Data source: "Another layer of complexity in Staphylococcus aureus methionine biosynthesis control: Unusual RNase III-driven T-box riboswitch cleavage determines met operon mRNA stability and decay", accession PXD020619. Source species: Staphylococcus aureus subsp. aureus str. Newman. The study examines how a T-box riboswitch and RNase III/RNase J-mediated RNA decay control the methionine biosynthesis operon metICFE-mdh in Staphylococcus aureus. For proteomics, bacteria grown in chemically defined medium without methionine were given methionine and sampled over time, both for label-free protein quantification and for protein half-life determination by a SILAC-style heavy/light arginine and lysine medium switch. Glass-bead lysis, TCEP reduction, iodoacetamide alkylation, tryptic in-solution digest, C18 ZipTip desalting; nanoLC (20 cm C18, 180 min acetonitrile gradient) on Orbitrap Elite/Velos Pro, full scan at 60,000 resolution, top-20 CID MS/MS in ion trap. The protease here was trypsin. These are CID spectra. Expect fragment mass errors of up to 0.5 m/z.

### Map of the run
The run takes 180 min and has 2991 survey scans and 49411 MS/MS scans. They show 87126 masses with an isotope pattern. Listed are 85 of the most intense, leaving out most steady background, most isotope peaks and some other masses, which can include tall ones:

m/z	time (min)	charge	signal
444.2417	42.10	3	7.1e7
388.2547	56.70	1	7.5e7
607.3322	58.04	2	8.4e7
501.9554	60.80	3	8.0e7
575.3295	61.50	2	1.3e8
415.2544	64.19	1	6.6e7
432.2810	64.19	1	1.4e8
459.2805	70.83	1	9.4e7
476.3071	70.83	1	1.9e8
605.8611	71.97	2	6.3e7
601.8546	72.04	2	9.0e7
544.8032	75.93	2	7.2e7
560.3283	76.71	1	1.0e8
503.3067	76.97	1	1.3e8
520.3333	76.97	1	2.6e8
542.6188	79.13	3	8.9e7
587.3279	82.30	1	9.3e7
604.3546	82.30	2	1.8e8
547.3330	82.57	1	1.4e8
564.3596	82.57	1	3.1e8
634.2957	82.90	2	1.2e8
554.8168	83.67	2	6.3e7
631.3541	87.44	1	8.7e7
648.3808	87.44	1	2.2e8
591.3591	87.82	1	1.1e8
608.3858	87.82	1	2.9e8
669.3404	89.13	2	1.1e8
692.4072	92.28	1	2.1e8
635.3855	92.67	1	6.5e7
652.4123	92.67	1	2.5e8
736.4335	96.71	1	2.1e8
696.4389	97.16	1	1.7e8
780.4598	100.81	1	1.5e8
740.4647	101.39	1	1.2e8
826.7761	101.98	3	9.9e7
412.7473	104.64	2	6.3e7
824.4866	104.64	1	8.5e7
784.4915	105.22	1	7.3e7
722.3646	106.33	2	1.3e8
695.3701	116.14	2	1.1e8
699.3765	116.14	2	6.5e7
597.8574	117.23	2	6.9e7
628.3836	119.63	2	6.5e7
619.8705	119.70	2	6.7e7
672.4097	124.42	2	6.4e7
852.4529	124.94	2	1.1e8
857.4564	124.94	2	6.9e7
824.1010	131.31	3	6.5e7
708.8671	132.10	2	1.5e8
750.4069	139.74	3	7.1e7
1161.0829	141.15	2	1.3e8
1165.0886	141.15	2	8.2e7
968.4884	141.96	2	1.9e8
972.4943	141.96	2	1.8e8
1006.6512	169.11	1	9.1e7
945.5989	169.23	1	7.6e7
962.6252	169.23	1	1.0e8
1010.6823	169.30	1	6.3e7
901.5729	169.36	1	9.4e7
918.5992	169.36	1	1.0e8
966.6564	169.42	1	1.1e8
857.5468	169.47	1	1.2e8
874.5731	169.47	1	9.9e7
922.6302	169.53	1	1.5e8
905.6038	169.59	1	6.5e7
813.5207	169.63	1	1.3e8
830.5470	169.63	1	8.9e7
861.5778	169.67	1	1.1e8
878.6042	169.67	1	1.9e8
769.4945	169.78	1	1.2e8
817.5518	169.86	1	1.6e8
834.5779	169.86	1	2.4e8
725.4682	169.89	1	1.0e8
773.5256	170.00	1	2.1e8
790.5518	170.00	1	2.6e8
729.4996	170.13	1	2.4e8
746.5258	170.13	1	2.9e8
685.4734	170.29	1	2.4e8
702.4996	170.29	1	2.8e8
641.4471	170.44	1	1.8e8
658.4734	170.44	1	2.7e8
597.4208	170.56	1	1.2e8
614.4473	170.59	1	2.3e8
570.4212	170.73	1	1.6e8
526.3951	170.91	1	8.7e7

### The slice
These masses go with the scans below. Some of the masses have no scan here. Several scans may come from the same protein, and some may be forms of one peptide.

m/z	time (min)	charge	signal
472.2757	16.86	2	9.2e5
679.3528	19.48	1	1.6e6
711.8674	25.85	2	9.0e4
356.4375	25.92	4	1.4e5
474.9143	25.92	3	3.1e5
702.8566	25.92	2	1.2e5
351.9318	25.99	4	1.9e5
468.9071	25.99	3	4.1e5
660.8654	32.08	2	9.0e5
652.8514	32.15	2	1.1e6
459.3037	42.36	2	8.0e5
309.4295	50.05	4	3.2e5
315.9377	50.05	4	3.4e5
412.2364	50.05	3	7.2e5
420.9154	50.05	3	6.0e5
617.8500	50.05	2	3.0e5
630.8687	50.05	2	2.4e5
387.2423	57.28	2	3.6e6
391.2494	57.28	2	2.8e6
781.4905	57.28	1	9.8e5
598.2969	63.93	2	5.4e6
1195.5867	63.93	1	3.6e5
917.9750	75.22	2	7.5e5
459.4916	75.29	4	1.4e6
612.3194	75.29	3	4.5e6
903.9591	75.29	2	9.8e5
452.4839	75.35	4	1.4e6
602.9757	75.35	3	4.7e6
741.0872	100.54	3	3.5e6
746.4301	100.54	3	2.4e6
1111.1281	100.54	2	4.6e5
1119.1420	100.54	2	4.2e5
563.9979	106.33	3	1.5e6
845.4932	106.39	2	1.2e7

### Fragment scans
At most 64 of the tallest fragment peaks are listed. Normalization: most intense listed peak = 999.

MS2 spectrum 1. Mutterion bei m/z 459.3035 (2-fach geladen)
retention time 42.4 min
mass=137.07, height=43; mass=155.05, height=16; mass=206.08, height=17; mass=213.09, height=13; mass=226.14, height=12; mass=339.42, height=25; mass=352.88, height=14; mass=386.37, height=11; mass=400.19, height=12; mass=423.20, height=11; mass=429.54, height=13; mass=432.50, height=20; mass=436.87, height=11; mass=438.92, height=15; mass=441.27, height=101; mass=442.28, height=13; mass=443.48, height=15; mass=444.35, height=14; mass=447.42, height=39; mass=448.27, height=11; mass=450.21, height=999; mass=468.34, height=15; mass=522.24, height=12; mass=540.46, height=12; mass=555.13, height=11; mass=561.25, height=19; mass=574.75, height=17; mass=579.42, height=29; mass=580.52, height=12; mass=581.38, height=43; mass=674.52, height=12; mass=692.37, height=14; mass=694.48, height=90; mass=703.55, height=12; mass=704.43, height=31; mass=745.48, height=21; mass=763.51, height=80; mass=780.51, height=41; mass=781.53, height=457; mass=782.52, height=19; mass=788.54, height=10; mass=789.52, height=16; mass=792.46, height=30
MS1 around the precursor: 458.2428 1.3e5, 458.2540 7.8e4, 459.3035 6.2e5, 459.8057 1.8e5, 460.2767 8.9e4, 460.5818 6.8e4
Candidates:
* K[Label:13C(6)15N(2)]SIIELAK[Label:13C(6)15N(2)] - firm, 99%
Source protein: Probable branched-chain-amino-acid aminotransferase (ilvE, P63512)
Ion assignments:
450.21 → precursor-H2O²⁺
781.53 → y7
694.48 → y6
763.51 → b7
581.38 → y5
137.07 → y1-H2O
579.42 → b5
339.42 → y3
745.48 → b7-H2O
782.52 → y7 13C
580.52 → b5 13C

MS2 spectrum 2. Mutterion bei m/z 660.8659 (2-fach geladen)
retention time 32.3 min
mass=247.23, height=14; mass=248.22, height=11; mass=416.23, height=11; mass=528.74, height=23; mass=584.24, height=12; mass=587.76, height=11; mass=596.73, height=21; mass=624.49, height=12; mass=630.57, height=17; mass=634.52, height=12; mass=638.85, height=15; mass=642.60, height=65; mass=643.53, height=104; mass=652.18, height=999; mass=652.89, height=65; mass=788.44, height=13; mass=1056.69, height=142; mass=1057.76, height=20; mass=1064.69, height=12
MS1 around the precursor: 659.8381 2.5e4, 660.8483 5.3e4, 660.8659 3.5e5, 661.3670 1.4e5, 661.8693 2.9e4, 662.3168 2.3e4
Candidates:
* QK[Label:13C(6)15N(2)]PNTSQLGFGK[Label:13C(6)15N(2)] - fair, 80%
Source protein: Probable branched-chain-amino-acid aminotransferase (ilvE, P63512), if the peptide is right
Ion assignments:
652.18 → precursor-H2O²⁺
1056.69 → y10
528.74 → y10²⁺
596.73 → y11²⁺
1057.76 → y10 13C
416.23 → y4

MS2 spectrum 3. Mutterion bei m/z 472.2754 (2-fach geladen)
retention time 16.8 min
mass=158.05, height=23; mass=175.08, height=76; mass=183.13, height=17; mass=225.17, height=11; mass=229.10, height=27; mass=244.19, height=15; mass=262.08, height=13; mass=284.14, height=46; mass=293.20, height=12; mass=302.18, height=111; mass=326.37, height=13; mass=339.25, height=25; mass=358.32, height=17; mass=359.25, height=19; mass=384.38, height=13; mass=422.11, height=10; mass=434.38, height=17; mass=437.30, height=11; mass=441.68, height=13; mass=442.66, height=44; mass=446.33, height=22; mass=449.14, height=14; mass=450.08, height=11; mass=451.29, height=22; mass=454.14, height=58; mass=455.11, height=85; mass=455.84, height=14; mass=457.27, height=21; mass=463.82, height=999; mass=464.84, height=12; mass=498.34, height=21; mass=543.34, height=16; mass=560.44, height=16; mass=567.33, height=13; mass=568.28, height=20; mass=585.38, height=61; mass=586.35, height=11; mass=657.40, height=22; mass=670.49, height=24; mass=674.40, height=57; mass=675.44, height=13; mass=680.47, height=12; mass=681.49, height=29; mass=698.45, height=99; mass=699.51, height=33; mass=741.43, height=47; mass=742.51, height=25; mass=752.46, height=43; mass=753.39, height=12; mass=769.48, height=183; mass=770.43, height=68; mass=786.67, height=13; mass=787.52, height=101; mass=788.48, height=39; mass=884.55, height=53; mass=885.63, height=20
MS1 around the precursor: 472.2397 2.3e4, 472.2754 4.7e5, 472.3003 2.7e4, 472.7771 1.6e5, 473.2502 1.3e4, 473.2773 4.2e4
Candidates:
* RLNNSLAR - firm, 99%
Source protein: Probable branched-chain-amino-acid aminotransferase (ilvE, P63512)
Ion assignments:
769.48 → b7
787.52 → y7
698.45 → b6
175.08 → y1
585.38 → b5
674.40 → y6
741.43 → a7
752.46 → b7-NH3
788.48 → y7 13C
699.51 → b6 13C
681.49 → b6-NH3
229.10 → y2-NH3
670.49 → a6
158.05 → y1-NH3
657.40 → y6-NH3
446.33 → y4
498.34 → b4
675.44 → y6 13C
753.39 → b7-NH3 13C
586.35 → b5 13C

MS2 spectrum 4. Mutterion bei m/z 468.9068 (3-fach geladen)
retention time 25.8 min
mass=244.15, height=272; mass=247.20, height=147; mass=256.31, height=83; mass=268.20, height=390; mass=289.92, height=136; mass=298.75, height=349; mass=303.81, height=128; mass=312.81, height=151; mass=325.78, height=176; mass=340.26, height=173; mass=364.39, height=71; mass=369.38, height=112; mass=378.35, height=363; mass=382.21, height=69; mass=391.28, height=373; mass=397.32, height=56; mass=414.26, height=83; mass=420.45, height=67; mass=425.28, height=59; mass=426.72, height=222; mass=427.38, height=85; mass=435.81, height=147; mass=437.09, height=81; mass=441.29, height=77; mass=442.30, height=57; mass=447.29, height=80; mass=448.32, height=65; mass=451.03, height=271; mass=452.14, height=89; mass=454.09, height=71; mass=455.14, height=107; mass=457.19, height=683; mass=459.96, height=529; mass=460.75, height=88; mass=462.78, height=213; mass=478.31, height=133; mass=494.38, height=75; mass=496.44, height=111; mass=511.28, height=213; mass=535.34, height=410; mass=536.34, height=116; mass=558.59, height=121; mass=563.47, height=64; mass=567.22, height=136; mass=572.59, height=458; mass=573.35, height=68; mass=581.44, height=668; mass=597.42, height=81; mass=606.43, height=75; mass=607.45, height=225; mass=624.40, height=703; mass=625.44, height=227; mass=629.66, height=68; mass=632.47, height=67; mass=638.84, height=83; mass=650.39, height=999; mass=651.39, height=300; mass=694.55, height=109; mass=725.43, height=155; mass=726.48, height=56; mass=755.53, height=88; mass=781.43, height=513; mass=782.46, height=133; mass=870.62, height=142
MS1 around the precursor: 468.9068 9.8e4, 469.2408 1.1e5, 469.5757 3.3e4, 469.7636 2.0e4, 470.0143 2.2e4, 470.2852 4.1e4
Candidates:
* QREPLMDGPHPK - firm, 99%
Source protein: DUF2188 domain-containing protein (NWMN_2406, A0A0H3KIU5)
Ion assignments:
650.39 → y6
624.40 → b5
581.44 → b10²⁺
781.43 → y7
535.34 → y5
268.20 → y5²⁺ or b2-NH3
391.28 → y7²⁺
378.35 → b6²⁺
651.39 → y6 13C
244.15 → y2
625.44 → b5 13C
511.28 → b4
325.78 → y6²⁺
312.81 → b5²⁺
435.81 → b7²⁺
478.31 → y4
782.46 → y7 13C
536.34 → y5 13C
369.38 → b6-H2O²⁺
496.44 → y9²⁺
755.53 → b6
414.26 → b3
256.31 → b4²⁺
638.84 → y11²⁺
606.43 → b5-H2O
397.32 → b3-NH3

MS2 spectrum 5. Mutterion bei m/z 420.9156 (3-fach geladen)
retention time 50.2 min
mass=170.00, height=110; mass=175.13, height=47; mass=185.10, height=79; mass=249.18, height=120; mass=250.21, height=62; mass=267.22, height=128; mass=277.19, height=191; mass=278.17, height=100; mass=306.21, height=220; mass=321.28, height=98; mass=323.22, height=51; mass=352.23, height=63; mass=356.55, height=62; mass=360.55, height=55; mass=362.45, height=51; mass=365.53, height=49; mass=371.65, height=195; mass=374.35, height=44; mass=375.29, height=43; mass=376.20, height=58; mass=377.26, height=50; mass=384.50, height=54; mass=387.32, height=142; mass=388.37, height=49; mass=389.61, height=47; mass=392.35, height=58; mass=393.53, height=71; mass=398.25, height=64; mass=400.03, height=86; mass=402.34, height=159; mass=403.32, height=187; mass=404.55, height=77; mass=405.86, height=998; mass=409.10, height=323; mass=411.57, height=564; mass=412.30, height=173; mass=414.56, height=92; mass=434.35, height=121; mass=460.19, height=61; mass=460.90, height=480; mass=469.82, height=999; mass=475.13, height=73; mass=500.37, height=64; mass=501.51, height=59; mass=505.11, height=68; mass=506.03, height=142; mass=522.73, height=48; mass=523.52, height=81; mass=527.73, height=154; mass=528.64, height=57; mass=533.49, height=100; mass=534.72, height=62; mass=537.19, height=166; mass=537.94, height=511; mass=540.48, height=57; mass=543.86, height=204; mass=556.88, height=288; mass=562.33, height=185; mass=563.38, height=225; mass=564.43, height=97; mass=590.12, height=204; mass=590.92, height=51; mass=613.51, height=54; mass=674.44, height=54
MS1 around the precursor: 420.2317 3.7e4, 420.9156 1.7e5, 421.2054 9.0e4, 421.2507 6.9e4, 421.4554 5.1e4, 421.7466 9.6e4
Candidates:
* WK[Label:13C(6)15N(2)]EFEVIK[Label:13C(6)15N(2)]R[Label:13C(6)15N(4)] - firm, 98%
Source protein: DUF2188 domain-containing protein (NWMN_2406, A0A0H3KIU5)
Ion assignments:
469.82 → y7²⁺
537.94 → y8²⁺
460.90 → y7-H2O²⁺
306.21 → b2-NH3
267.22 → y4²⁺
434.35 → y3
533.49 → y4
321.28 → y2
414.56 → b6²⁺
185.10 → y1
323.22 → b2

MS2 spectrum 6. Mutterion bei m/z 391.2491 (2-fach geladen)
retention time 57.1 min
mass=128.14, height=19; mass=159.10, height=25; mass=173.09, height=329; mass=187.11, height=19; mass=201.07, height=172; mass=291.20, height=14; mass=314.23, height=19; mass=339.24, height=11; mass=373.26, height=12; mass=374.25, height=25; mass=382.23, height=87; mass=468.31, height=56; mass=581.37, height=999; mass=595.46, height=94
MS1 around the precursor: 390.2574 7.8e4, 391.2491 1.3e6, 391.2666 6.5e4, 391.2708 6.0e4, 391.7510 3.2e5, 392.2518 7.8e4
Candidates:
* SIIELAK[Label:13C(6)15N(2)] - firm, 98%
Source protein: Probable branched-chain-amino-acid aminotransferase (ilvE, P63512)
Ion assignments:
581.37 → y5
173.09 → a2
201.07 → b2
382.23 → precursor-H2O²⁺
468.31 → y4
314.23 → b3
339.24 → y3

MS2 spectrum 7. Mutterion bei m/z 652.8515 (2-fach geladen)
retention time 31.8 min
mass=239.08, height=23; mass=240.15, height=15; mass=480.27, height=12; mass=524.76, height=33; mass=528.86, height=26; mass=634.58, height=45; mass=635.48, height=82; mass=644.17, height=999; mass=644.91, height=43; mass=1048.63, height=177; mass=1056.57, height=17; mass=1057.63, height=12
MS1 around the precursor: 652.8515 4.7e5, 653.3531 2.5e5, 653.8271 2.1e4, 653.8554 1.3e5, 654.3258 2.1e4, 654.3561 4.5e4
Candidates:
* QKPNTSQLGFGK - tentative, 60%
Source protein: Probable branched-chain-amino-acid aminotransferase (ilvE, P63512), if the peptide is right
Ion assignments:
644.17 → precursor-H2O²⁺
1048.63 → y10
524.76 → y10²⁺
239.08 → b2-H2O

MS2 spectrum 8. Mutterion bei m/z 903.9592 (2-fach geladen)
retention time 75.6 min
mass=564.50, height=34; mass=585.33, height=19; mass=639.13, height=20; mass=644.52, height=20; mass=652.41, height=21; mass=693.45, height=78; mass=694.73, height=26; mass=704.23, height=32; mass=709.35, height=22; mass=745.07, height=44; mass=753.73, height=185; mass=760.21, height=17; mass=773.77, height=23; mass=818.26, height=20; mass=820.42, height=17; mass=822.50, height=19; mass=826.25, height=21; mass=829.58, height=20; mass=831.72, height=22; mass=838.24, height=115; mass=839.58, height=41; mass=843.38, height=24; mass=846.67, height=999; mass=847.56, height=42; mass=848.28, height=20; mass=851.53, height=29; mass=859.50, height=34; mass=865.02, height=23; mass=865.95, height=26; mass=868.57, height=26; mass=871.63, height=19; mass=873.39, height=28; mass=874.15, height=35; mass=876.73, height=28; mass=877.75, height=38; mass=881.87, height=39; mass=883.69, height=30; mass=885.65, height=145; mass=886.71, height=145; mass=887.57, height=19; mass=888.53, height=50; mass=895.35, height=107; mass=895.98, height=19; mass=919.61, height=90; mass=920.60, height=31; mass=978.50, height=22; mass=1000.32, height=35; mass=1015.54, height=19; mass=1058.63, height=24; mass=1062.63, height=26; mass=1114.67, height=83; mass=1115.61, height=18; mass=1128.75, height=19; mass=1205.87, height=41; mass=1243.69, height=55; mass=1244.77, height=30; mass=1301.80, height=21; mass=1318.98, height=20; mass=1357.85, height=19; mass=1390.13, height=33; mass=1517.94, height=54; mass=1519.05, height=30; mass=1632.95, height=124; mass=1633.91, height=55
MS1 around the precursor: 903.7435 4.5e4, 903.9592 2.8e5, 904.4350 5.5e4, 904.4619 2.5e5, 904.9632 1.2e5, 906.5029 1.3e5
Candidates:
* DGEVALFRPEENFKR - firm, 99%
Source protein: Probable branched-chain-amino-acid aminotransferase (ilvE, P63512)
Ion assignments:
846.67 → y14²⁺
753.73 → y12²⁺
1632.95 → b14
895.35 → precursor-H2O²⁺
919.61 → y7
1114.67 → b10
693.45 → y5
1243.69 → b11
1633.91 → b14 13C
888.53 → b8
564.50 → y4
920.60 → y7 13C
1244.77 → b11 13C
1058.63 → y8-NH3
822.50 → y6
1115.61 → b10 13C

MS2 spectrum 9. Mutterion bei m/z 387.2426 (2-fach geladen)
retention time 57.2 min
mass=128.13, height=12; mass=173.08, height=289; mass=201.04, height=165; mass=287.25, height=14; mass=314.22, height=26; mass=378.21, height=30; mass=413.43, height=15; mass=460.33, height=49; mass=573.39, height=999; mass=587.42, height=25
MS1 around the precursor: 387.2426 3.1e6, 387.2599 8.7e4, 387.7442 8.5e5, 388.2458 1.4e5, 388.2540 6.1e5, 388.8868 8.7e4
Against scan 6, this peptide measures about 8.01 Da lighter. Shared peaks include scan 6's b2. Moved by the same mass: scan 6's y4 to 460.33, y5 to 573.39.
Candidates:
* SIIELAK - fair, 75%
* SLILAEK - speculative, 15%
Source protein: Probable branched-chain-amino-acid aminotransferase (ilvE, P63512), if the peptide is right
Ion assignments, taking the likeliest candidate:
573.39 → y5
173.08 → a2
201.04 → b2
460.33 → y4
378.21 → precursor-H2O²⁺

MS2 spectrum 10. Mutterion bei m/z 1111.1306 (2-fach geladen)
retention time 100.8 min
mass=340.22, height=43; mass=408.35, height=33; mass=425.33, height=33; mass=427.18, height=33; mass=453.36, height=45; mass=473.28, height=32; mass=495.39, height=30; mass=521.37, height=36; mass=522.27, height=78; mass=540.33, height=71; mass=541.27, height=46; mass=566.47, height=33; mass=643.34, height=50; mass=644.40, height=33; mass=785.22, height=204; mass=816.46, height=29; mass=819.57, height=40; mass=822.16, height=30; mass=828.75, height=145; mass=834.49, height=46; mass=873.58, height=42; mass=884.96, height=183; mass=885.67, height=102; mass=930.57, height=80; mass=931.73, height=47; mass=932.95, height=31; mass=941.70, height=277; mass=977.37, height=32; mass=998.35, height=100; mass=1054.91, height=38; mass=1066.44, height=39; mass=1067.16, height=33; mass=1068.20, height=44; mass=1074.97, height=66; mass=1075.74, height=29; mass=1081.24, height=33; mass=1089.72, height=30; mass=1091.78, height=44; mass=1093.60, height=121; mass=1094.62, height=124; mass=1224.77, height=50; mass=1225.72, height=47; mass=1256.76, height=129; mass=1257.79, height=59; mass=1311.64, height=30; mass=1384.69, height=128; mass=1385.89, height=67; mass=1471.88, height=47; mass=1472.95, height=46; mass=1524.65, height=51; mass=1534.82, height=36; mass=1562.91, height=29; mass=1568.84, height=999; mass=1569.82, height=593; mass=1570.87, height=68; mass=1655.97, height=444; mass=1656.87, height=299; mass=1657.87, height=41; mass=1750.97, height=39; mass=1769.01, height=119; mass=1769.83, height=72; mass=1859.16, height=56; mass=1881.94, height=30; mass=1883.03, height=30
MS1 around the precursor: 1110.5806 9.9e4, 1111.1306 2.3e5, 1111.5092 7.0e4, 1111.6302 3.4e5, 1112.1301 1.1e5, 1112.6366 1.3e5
Candidates:
* LLIILSPSGAYYGGETLKPTK - firm, 99%
Source protein: Probable branched-chain-amino-acid aminotransferase (ilvE, P63512)
Ion assignments:
1568.84 → y15
1569.82 → y15 13C
1655.97 → y16
1656.87 → y16 13C
941.70 → y18²⁺
785.22 → y15²⁺
884.96 → y17²⁺
828.75 → y16²⁺
1256.76 → y11
1384.69 → y13
1093.60 → y10
1769.01 → y17
998.35 → y19²⁺
930.57 → y9
1769.83 → y17 13C
1385.89 → y13 13C
1257.79 → y11 13C
1859.16 → b18-H2O
931.73 → y9 13C
1471.88 → y14
1472.95 → y14 13C
453.36 → b4
340.22 → b3
873.58 → y8
819.57 → b8-H2O
1750.97 → y17-H2O
1054.91 → y20²⁺
1534.82 → b15
566.47 → b5
425.33 → a4
473.28 → y4
1881.94 → y18
1883.03 → y18 13C
816.46 → y7

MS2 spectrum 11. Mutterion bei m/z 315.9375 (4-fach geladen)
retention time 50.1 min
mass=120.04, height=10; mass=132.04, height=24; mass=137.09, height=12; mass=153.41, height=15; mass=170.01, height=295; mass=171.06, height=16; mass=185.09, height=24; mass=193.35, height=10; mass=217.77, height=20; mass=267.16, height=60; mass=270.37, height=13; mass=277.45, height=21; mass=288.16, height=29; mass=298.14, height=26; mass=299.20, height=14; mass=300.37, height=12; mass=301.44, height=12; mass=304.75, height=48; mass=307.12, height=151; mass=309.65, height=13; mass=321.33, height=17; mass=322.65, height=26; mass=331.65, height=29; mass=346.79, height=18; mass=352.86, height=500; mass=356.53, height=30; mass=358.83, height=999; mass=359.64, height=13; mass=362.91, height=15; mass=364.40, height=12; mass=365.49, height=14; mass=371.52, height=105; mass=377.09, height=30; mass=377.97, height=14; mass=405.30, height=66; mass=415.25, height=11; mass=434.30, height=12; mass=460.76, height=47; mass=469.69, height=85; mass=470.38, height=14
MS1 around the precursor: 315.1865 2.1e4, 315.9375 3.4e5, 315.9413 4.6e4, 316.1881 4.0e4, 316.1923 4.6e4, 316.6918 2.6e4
The same neutral mass as scan 5, in a different charge state and at about the same time. The peaks in common include that scan's y1, y4²⁺ and y7²⁺.
Candidates:
* WK[Label:13C(6)15N(2)]EFEVIK[Label:13C(6)15N(2)]R[Label:13C(6)15N(4)] - firm, 99%
Source protein: DUF2188 domain-containing protein (NWMN_2406, A0A0H3KIU5)
Ion assignments:
358.83 → y8³⁺
469.69 → y7²⁺
267.16 → y4²⁺
331.65 → y5²⁺
185.09 → y1

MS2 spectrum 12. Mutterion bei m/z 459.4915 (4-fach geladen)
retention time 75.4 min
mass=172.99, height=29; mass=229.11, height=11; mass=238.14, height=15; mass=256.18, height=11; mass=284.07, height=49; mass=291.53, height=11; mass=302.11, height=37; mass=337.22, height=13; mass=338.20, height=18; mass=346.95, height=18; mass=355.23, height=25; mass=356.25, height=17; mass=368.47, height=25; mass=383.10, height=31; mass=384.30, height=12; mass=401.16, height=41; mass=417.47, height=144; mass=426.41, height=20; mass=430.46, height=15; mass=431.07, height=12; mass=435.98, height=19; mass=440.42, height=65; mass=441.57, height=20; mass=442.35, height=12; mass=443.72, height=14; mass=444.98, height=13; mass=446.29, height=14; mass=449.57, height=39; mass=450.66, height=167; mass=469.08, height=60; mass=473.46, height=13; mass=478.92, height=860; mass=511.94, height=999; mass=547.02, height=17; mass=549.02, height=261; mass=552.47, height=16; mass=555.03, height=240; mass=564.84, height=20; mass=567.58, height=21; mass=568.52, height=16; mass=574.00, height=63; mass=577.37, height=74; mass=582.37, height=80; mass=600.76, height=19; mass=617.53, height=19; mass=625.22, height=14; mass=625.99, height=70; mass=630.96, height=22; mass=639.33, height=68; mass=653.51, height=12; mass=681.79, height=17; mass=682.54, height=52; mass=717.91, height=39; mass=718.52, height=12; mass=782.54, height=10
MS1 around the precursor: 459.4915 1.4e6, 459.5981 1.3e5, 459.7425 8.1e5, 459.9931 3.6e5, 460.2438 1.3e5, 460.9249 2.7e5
Candidates:
* DGEVALFR[Label:13C(6)15N(4)]PEENFK[Label:13C(6)15N(2)]R[Label:13C(6)15N(4)] - firm, 99%
Source protein: Probable branched-chain-amino-acid aminotransferase (ilvE, P63512)
Ion assignments:
511.94 → y12³⁺
478.92 → y11³⁺
549.02 → y13-H2O³⁺
555.03 → y13³⁺
417.47 → y9³⁺
582.37 → y4
625.99 → y9²⁺
682.54 → y10²⁺
284.07 → b3-H2O
401.16 → b4
717.91 → y11²⁺
302.11 → b3
383.10 → b4-H2O
172.99 → b2

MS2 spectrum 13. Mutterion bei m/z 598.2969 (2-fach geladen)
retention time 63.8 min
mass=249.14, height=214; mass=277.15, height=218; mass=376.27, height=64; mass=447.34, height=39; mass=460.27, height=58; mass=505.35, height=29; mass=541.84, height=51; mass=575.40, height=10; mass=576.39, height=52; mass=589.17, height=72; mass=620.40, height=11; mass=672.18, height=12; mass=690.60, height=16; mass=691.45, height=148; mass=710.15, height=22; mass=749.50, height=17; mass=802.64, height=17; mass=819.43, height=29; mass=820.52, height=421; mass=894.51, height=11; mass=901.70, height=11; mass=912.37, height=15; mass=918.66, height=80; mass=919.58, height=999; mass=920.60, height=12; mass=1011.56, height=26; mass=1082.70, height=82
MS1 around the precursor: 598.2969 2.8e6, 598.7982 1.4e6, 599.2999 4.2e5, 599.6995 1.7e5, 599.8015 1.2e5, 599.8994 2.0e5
Candidates:
* IYVEDEYVR[Label:13C(6)15N(4)] - firm, 99%
Source protein: Probable branched-chain-amino-acid aminotransferase (ilvE, P63512)
Ion assignments:
919.58 → y7
820.52 → y6
277.15 → b2
249.14 → a2
691.45 → y5
1082.70 → y8
376.27 → b3
460.27 → y7²⁺
576.39 → y4
541.84 → y8²⁺
447.34 → y3
505.35 → b4
1011.56 → b8
749.50 → b6
920.60 → y7 13C
620.40 → b5
894.51 → b7-H2O

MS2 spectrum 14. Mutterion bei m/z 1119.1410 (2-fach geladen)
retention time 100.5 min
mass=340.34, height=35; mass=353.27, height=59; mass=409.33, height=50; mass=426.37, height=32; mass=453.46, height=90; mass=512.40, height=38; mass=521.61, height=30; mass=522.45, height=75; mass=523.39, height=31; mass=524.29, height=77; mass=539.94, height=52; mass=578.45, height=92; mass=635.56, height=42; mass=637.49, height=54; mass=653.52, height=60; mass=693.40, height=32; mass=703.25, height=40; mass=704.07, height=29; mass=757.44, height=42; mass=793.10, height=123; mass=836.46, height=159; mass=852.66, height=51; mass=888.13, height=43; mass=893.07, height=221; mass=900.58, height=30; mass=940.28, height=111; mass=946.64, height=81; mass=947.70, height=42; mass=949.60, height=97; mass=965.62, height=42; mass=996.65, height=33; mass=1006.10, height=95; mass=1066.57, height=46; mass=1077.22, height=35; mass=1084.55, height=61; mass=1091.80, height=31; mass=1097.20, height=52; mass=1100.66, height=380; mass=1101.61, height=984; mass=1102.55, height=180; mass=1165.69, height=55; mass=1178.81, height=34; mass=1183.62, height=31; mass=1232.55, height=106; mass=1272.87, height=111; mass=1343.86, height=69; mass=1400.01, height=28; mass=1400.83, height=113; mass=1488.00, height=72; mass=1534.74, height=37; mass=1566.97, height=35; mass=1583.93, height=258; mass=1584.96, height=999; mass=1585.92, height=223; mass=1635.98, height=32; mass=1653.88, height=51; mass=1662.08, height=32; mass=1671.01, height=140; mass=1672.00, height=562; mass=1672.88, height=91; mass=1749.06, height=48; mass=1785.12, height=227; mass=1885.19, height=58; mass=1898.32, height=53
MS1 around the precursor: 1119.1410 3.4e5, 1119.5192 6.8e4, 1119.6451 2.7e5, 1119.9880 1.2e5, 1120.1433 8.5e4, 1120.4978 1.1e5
Relative to scan 10, this peptide measures about 16.02 Da heavier. Shared peaks include scan 10's b3 and b4. Shifted by that mass: scan 10's y9 to 946.64, y11 to 1272.87, y13 to 1400.83, y14 to 1488.00, y15 to 1584.96.
Candidates:
* LLIILSPSGAYYGGETLK[Label:13C(6)15N(2)]PTK[Label:13C(6)15N(2)] - firm, 99%
Source protein: Probable branched-chain-amino-acid aminotransferase (ilvE, P63512)
Ion assignments:
1584.96 → y15
1672.00 → y16
1785.12 → y17
1585.92 → y15 13C
893.07 → y17²⁺
836.46 → y16²⁺
793.10 → y15²⁺
1400.83 → y13
1272.87 → y11
949.60 → y18²⁺
1006.10 → y19²⁺
1672.88 → y16 13C
453.46 → b4
946.64 → y9
1488.00 → y14
1343.86 → y12
653.52 → b6
353.27 → y3
1885.19 → b18
1653.88 → y16-H2O
1749.06 → b17
965.62 → b10
635.56 → b6-H2O
1566.97 → y15-H2O
340.34 → b3
1635.98 → b16
1091.80 → y10-H2O

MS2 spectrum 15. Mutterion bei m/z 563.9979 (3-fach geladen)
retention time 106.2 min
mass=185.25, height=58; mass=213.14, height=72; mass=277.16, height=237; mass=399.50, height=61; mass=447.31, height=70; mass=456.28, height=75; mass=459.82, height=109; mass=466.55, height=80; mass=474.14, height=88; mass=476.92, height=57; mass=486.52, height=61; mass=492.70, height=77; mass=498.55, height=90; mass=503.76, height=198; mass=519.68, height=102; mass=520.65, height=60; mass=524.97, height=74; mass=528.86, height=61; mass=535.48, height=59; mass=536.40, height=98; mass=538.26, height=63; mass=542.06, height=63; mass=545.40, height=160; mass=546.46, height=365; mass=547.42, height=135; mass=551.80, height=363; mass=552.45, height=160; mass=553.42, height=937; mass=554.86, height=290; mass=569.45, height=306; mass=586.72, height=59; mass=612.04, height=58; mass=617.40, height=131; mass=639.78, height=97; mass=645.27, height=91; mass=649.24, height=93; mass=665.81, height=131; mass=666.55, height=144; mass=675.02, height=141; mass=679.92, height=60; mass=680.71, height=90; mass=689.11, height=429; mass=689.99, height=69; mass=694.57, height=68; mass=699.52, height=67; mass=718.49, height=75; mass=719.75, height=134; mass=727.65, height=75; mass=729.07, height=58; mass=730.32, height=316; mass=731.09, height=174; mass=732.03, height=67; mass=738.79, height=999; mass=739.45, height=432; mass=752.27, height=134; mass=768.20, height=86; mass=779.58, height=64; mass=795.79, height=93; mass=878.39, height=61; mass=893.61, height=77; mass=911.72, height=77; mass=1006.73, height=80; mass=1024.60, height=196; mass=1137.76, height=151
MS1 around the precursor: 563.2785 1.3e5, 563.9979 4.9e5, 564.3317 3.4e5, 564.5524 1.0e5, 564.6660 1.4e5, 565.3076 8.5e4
Candidates:
* VITPELNGSILPGITR[Label:13C(6)15N(4)] - firm, 99%
Source protein: Probable branched-chain-amino-acid aminotransferase (ilvE, P63512)
Ion assignments:
553.42 → y5
739.45 → y14²⁺
689.11 → y13²⁺
569.45 → b11²⁺
277.16 → y5²⁺
1024.60 → b10
1137.76 → b11
666.55 → y6
519.68 → y10²⁺
536.40 → y5-NH3
1006.73 → b10-H2O
911.72 → b9
893.61 → b9-H2O
213.14 → b2
447.31 → b9-H2O²⁺
779.58 → y7
399.50 → y3
535.48 → y5-H2O

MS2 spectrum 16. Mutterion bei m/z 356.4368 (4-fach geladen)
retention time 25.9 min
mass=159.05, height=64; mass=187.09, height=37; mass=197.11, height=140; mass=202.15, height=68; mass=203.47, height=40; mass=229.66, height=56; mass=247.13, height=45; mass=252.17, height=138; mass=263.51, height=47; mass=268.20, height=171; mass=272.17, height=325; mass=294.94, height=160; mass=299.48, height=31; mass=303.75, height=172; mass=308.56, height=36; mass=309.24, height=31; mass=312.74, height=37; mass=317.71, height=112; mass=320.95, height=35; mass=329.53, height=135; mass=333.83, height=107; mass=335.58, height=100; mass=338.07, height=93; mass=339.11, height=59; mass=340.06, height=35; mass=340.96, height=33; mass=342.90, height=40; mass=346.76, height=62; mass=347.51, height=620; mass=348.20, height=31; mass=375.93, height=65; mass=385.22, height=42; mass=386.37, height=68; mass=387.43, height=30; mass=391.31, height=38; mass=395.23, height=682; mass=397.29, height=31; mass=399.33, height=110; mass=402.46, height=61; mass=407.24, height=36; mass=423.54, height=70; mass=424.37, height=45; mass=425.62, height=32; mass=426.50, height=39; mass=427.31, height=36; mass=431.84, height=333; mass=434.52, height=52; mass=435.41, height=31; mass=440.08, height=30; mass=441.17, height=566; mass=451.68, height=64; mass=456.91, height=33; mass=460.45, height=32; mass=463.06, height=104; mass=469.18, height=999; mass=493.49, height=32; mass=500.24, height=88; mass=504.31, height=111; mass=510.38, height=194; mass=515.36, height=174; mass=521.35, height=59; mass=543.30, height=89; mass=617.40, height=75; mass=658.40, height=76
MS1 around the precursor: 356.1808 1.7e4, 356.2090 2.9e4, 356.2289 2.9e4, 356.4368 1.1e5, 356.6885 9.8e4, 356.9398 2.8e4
Candidates:
* QR[Label:13C(6)15N(4)]EPLMDGPHPK[Label:13C(6)15N(2)] - firm, 99%
Source protein: DUF2188 domain-containing protein (NWMN_2406, A0A0H3KIU5)
Ion assignments:
469.18 → b8²⁺
395.23 → y7²⁺
441.17 → b7²⁺
431.84 → b7-H2O²⁺
272.17 → y5²⁺
252.17 → y2
329.53 → y6²⁺
317.71 → b5²⁺
504.31 → b4-NH3
333.83 → y9³⁺
543.30 → y5
500.24 → y9²⁺
658.40 → y6
521.35 → b4

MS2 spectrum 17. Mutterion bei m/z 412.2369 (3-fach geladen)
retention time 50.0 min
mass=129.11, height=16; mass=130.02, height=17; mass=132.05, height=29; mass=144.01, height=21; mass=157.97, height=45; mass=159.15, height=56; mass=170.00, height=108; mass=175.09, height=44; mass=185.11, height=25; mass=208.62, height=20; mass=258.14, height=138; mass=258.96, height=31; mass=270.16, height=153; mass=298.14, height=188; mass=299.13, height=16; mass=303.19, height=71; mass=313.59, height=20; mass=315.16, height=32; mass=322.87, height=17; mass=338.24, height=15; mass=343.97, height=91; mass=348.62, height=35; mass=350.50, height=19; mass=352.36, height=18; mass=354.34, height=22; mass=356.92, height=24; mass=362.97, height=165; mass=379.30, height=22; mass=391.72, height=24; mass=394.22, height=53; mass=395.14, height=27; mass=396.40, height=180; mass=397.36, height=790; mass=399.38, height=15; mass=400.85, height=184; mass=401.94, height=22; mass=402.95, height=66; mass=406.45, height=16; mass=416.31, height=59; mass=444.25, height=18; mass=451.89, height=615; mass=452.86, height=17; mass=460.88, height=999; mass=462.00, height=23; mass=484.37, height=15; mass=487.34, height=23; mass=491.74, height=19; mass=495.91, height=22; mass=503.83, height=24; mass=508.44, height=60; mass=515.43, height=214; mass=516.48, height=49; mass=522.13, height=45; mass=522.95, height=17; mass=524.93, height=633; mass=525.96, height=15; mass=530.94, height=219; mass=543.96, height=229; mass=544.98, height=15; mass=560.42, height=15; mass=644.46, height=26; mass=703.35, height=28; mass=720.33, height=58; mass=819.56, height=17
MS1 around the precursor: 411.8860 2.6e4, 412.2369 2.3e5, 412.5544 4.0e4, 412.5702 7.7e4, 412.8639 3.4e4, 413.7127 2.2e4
Candidates:
* WKEFEVIKR - firm, 99%
Source protein: DUF2188 domain-containing protein (NWMN_2406, A0A0H3KIU5)
Ion assignments:
460.88 → y7²⁺
524.93 → y8²⁺
451.89 → y7-H2O²⁺
530.94 → b8²⁺
515.43 → y4
298.14 → b2-NH3
396.40 → y6²⁺
258.14 → y4²⁺
303.19 → y2
720.33 → b5
516.48 → y4 13C
175.09 → y1
315.16 → b2
644.46 → y5

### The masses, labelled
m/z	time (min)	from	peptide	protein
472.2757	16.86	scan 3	RLNNSLAR	ilvE
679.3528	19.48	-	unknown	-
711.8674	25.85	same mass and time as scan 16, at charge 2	QR[Label:13C(6)15N(4)]EPLMDGPHPK[Label:13C(6)15N(2)]	DUF2188 domain-containing protein (A0A0H3KIU5)
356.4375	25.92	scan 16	QR[Label:13C(6)15N(4)]EPLMDGPHPK[Label:13C(6)15N(2)]	DUF2188 domain-containing protein (A0A0H3KIU5)
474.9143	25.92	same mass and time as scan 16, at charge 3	QR[Label:13C(6)15N(4)]EPLMDGPHPK[Label:13C(6)15N(2)]	DUF2188 domain-containing protein (A0A0H3KIU5)
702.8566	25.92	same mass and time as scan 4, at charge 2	QREPLMDGPHPK	DUF2188 domain-containing protein (A0A0H3KIU5)
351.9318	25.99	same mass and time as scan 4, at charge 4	QREPLMDGPHPK	DUF2188 domain-containing protein (A0A0H3KIU5)
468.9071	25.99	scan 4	QREPLMDGPHPK	DUF2188 domain-containing protein (A0A0H3KIU5)
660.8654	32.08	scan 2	QK[Label:13C(6)15N(2)]PNTSQLGFGK[Label:13C(6)15N(2)] (uncertain)	ilvE, if the peptide is right
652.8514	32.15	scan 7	QKPNTSQLGFGK (uncertain)	ilvE, if the peptide is right
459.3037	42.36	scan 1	K[Label:13C(6)15N(2)]SIIELAK[Label:13C(6)15N(2)]	ilvE
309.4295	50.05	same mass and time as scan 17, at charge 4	WKEFEVIKR	DUF2188 domain-containing protein (A0A0H3KIU5)
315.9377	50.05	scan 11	WK[Label:13C(6)15N(2)]EFEVIK[Label:13C(6)15N(2)]R[Label:13C(6)15N(4)]	DUF2188 domain-containing protein (A0A0H3KIU5)
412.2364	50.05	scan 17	WKEFEVIKR	DUF2188 domain-containing protein (A0A0H3KIU5)
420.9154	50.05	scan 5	WK[Label:13C(6)15N(2)]EFEVIK[Label:13C(6)15N(2)]R[Label:13C(6)15N(4)]	DUF2188 domain-containing protein (A0A0H3KIU5)
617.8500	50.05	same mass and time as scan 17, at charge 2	WKEFEVIKR	DUF2188 domain-containing protein (A0A0H3KIU5)
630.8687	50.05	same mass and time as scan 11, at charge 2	WK[Label:13C(6)15N(2)]EFEVIK[Label:13C(6)15N(2)]R[Label:13C(6)15N(4)]	DUF2188 domain-containing protein (A0A0H3KIU5)
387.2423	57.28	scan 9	SIIELAK (uncertain)	ilvE, if the peptide is right
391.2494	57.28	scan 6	SIIELAK[Label:13C(6)15N(2)]	ilvE
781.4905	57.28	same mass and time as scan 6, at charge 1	SIIELAK[Label:13C(6)15N(2)]	ilvE
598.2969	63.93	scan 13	IYVEDEYVR[Label:13C(6)15N(4)]	ilvE
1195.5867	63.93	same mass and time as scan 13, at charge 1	IYVEDEYVR[Label:13C(6)15N(4)]	ilvE
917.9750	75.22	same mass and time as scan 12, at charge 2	DGEVALFR[Label:13C(6)15N(4)]PEENFK[Label:13C(6)15N(2)]R[Label:13C(6)15N(4)]	ilvE
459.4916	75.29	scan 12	DGEVALFR[Label:13C(6)15N(4)]PEENFK[Label:13C(6)15N(2)]R[Label:13C(6)15N(4)]	ilvE
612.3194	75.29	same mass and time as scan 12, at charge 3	DGEVALFR[Label:13C(6)15N(4)]PEENFK[Label:13C(6)15N(2)]R[Label:13C(6)15N(4)]	ilvE
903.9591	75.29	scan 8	DGEVALFRPEENFKR	ilvE
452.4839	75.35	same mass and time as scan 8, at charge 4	DGEVALFRPEENFKR	ilvE
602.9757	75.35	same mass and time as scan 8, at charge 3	DGEVALFRPEENFKR	ilvE
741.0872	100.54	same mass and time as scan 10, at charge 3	LLIILSPSGAYYGGETLKPTK	ilvE
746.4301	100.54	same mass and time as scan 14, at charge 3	LLIILSPSGAYYGGETLK[Label:13C(6)15N(2)]PTK[Label:13C(6)15N(2)]	ilvE
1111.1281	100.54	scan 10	LLIILSPSGAYYGGETLKPTK	ilvE
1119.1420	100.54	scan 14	LLIILSPSGAYYGGETLK[Label:13C(6)15N(2)]PTK[Label:13C(6)15N(2)]	ilvE
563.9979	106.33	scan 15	VITPELNGSILPGITR[Label:13C(6)15N(4)]	ilvE
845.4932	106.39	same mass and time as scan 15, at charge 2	VITPELNGSILPGITR[Label:13C(6)15N(4)]	ilvE

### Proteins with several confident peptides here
- Scans 1, 3, 6, 8, 10, 12, 13, 14 and 15: 7 peptides of Probable branched-chain-amino-acid aminotransferase (ilvE, P63512). These scans cover residues 79-100, 157-186 and 246-269 of its 358 residues. Scans 2, 7 and 9 may belong here too.
- Scans 4, 5, 11, 16 and 17: 2 peptides of DUF2188 domain-containing protein (NWMN_2406, A0A0H3KIU5). These scans cover residues 36-44 and 143-154 of its 162 residues.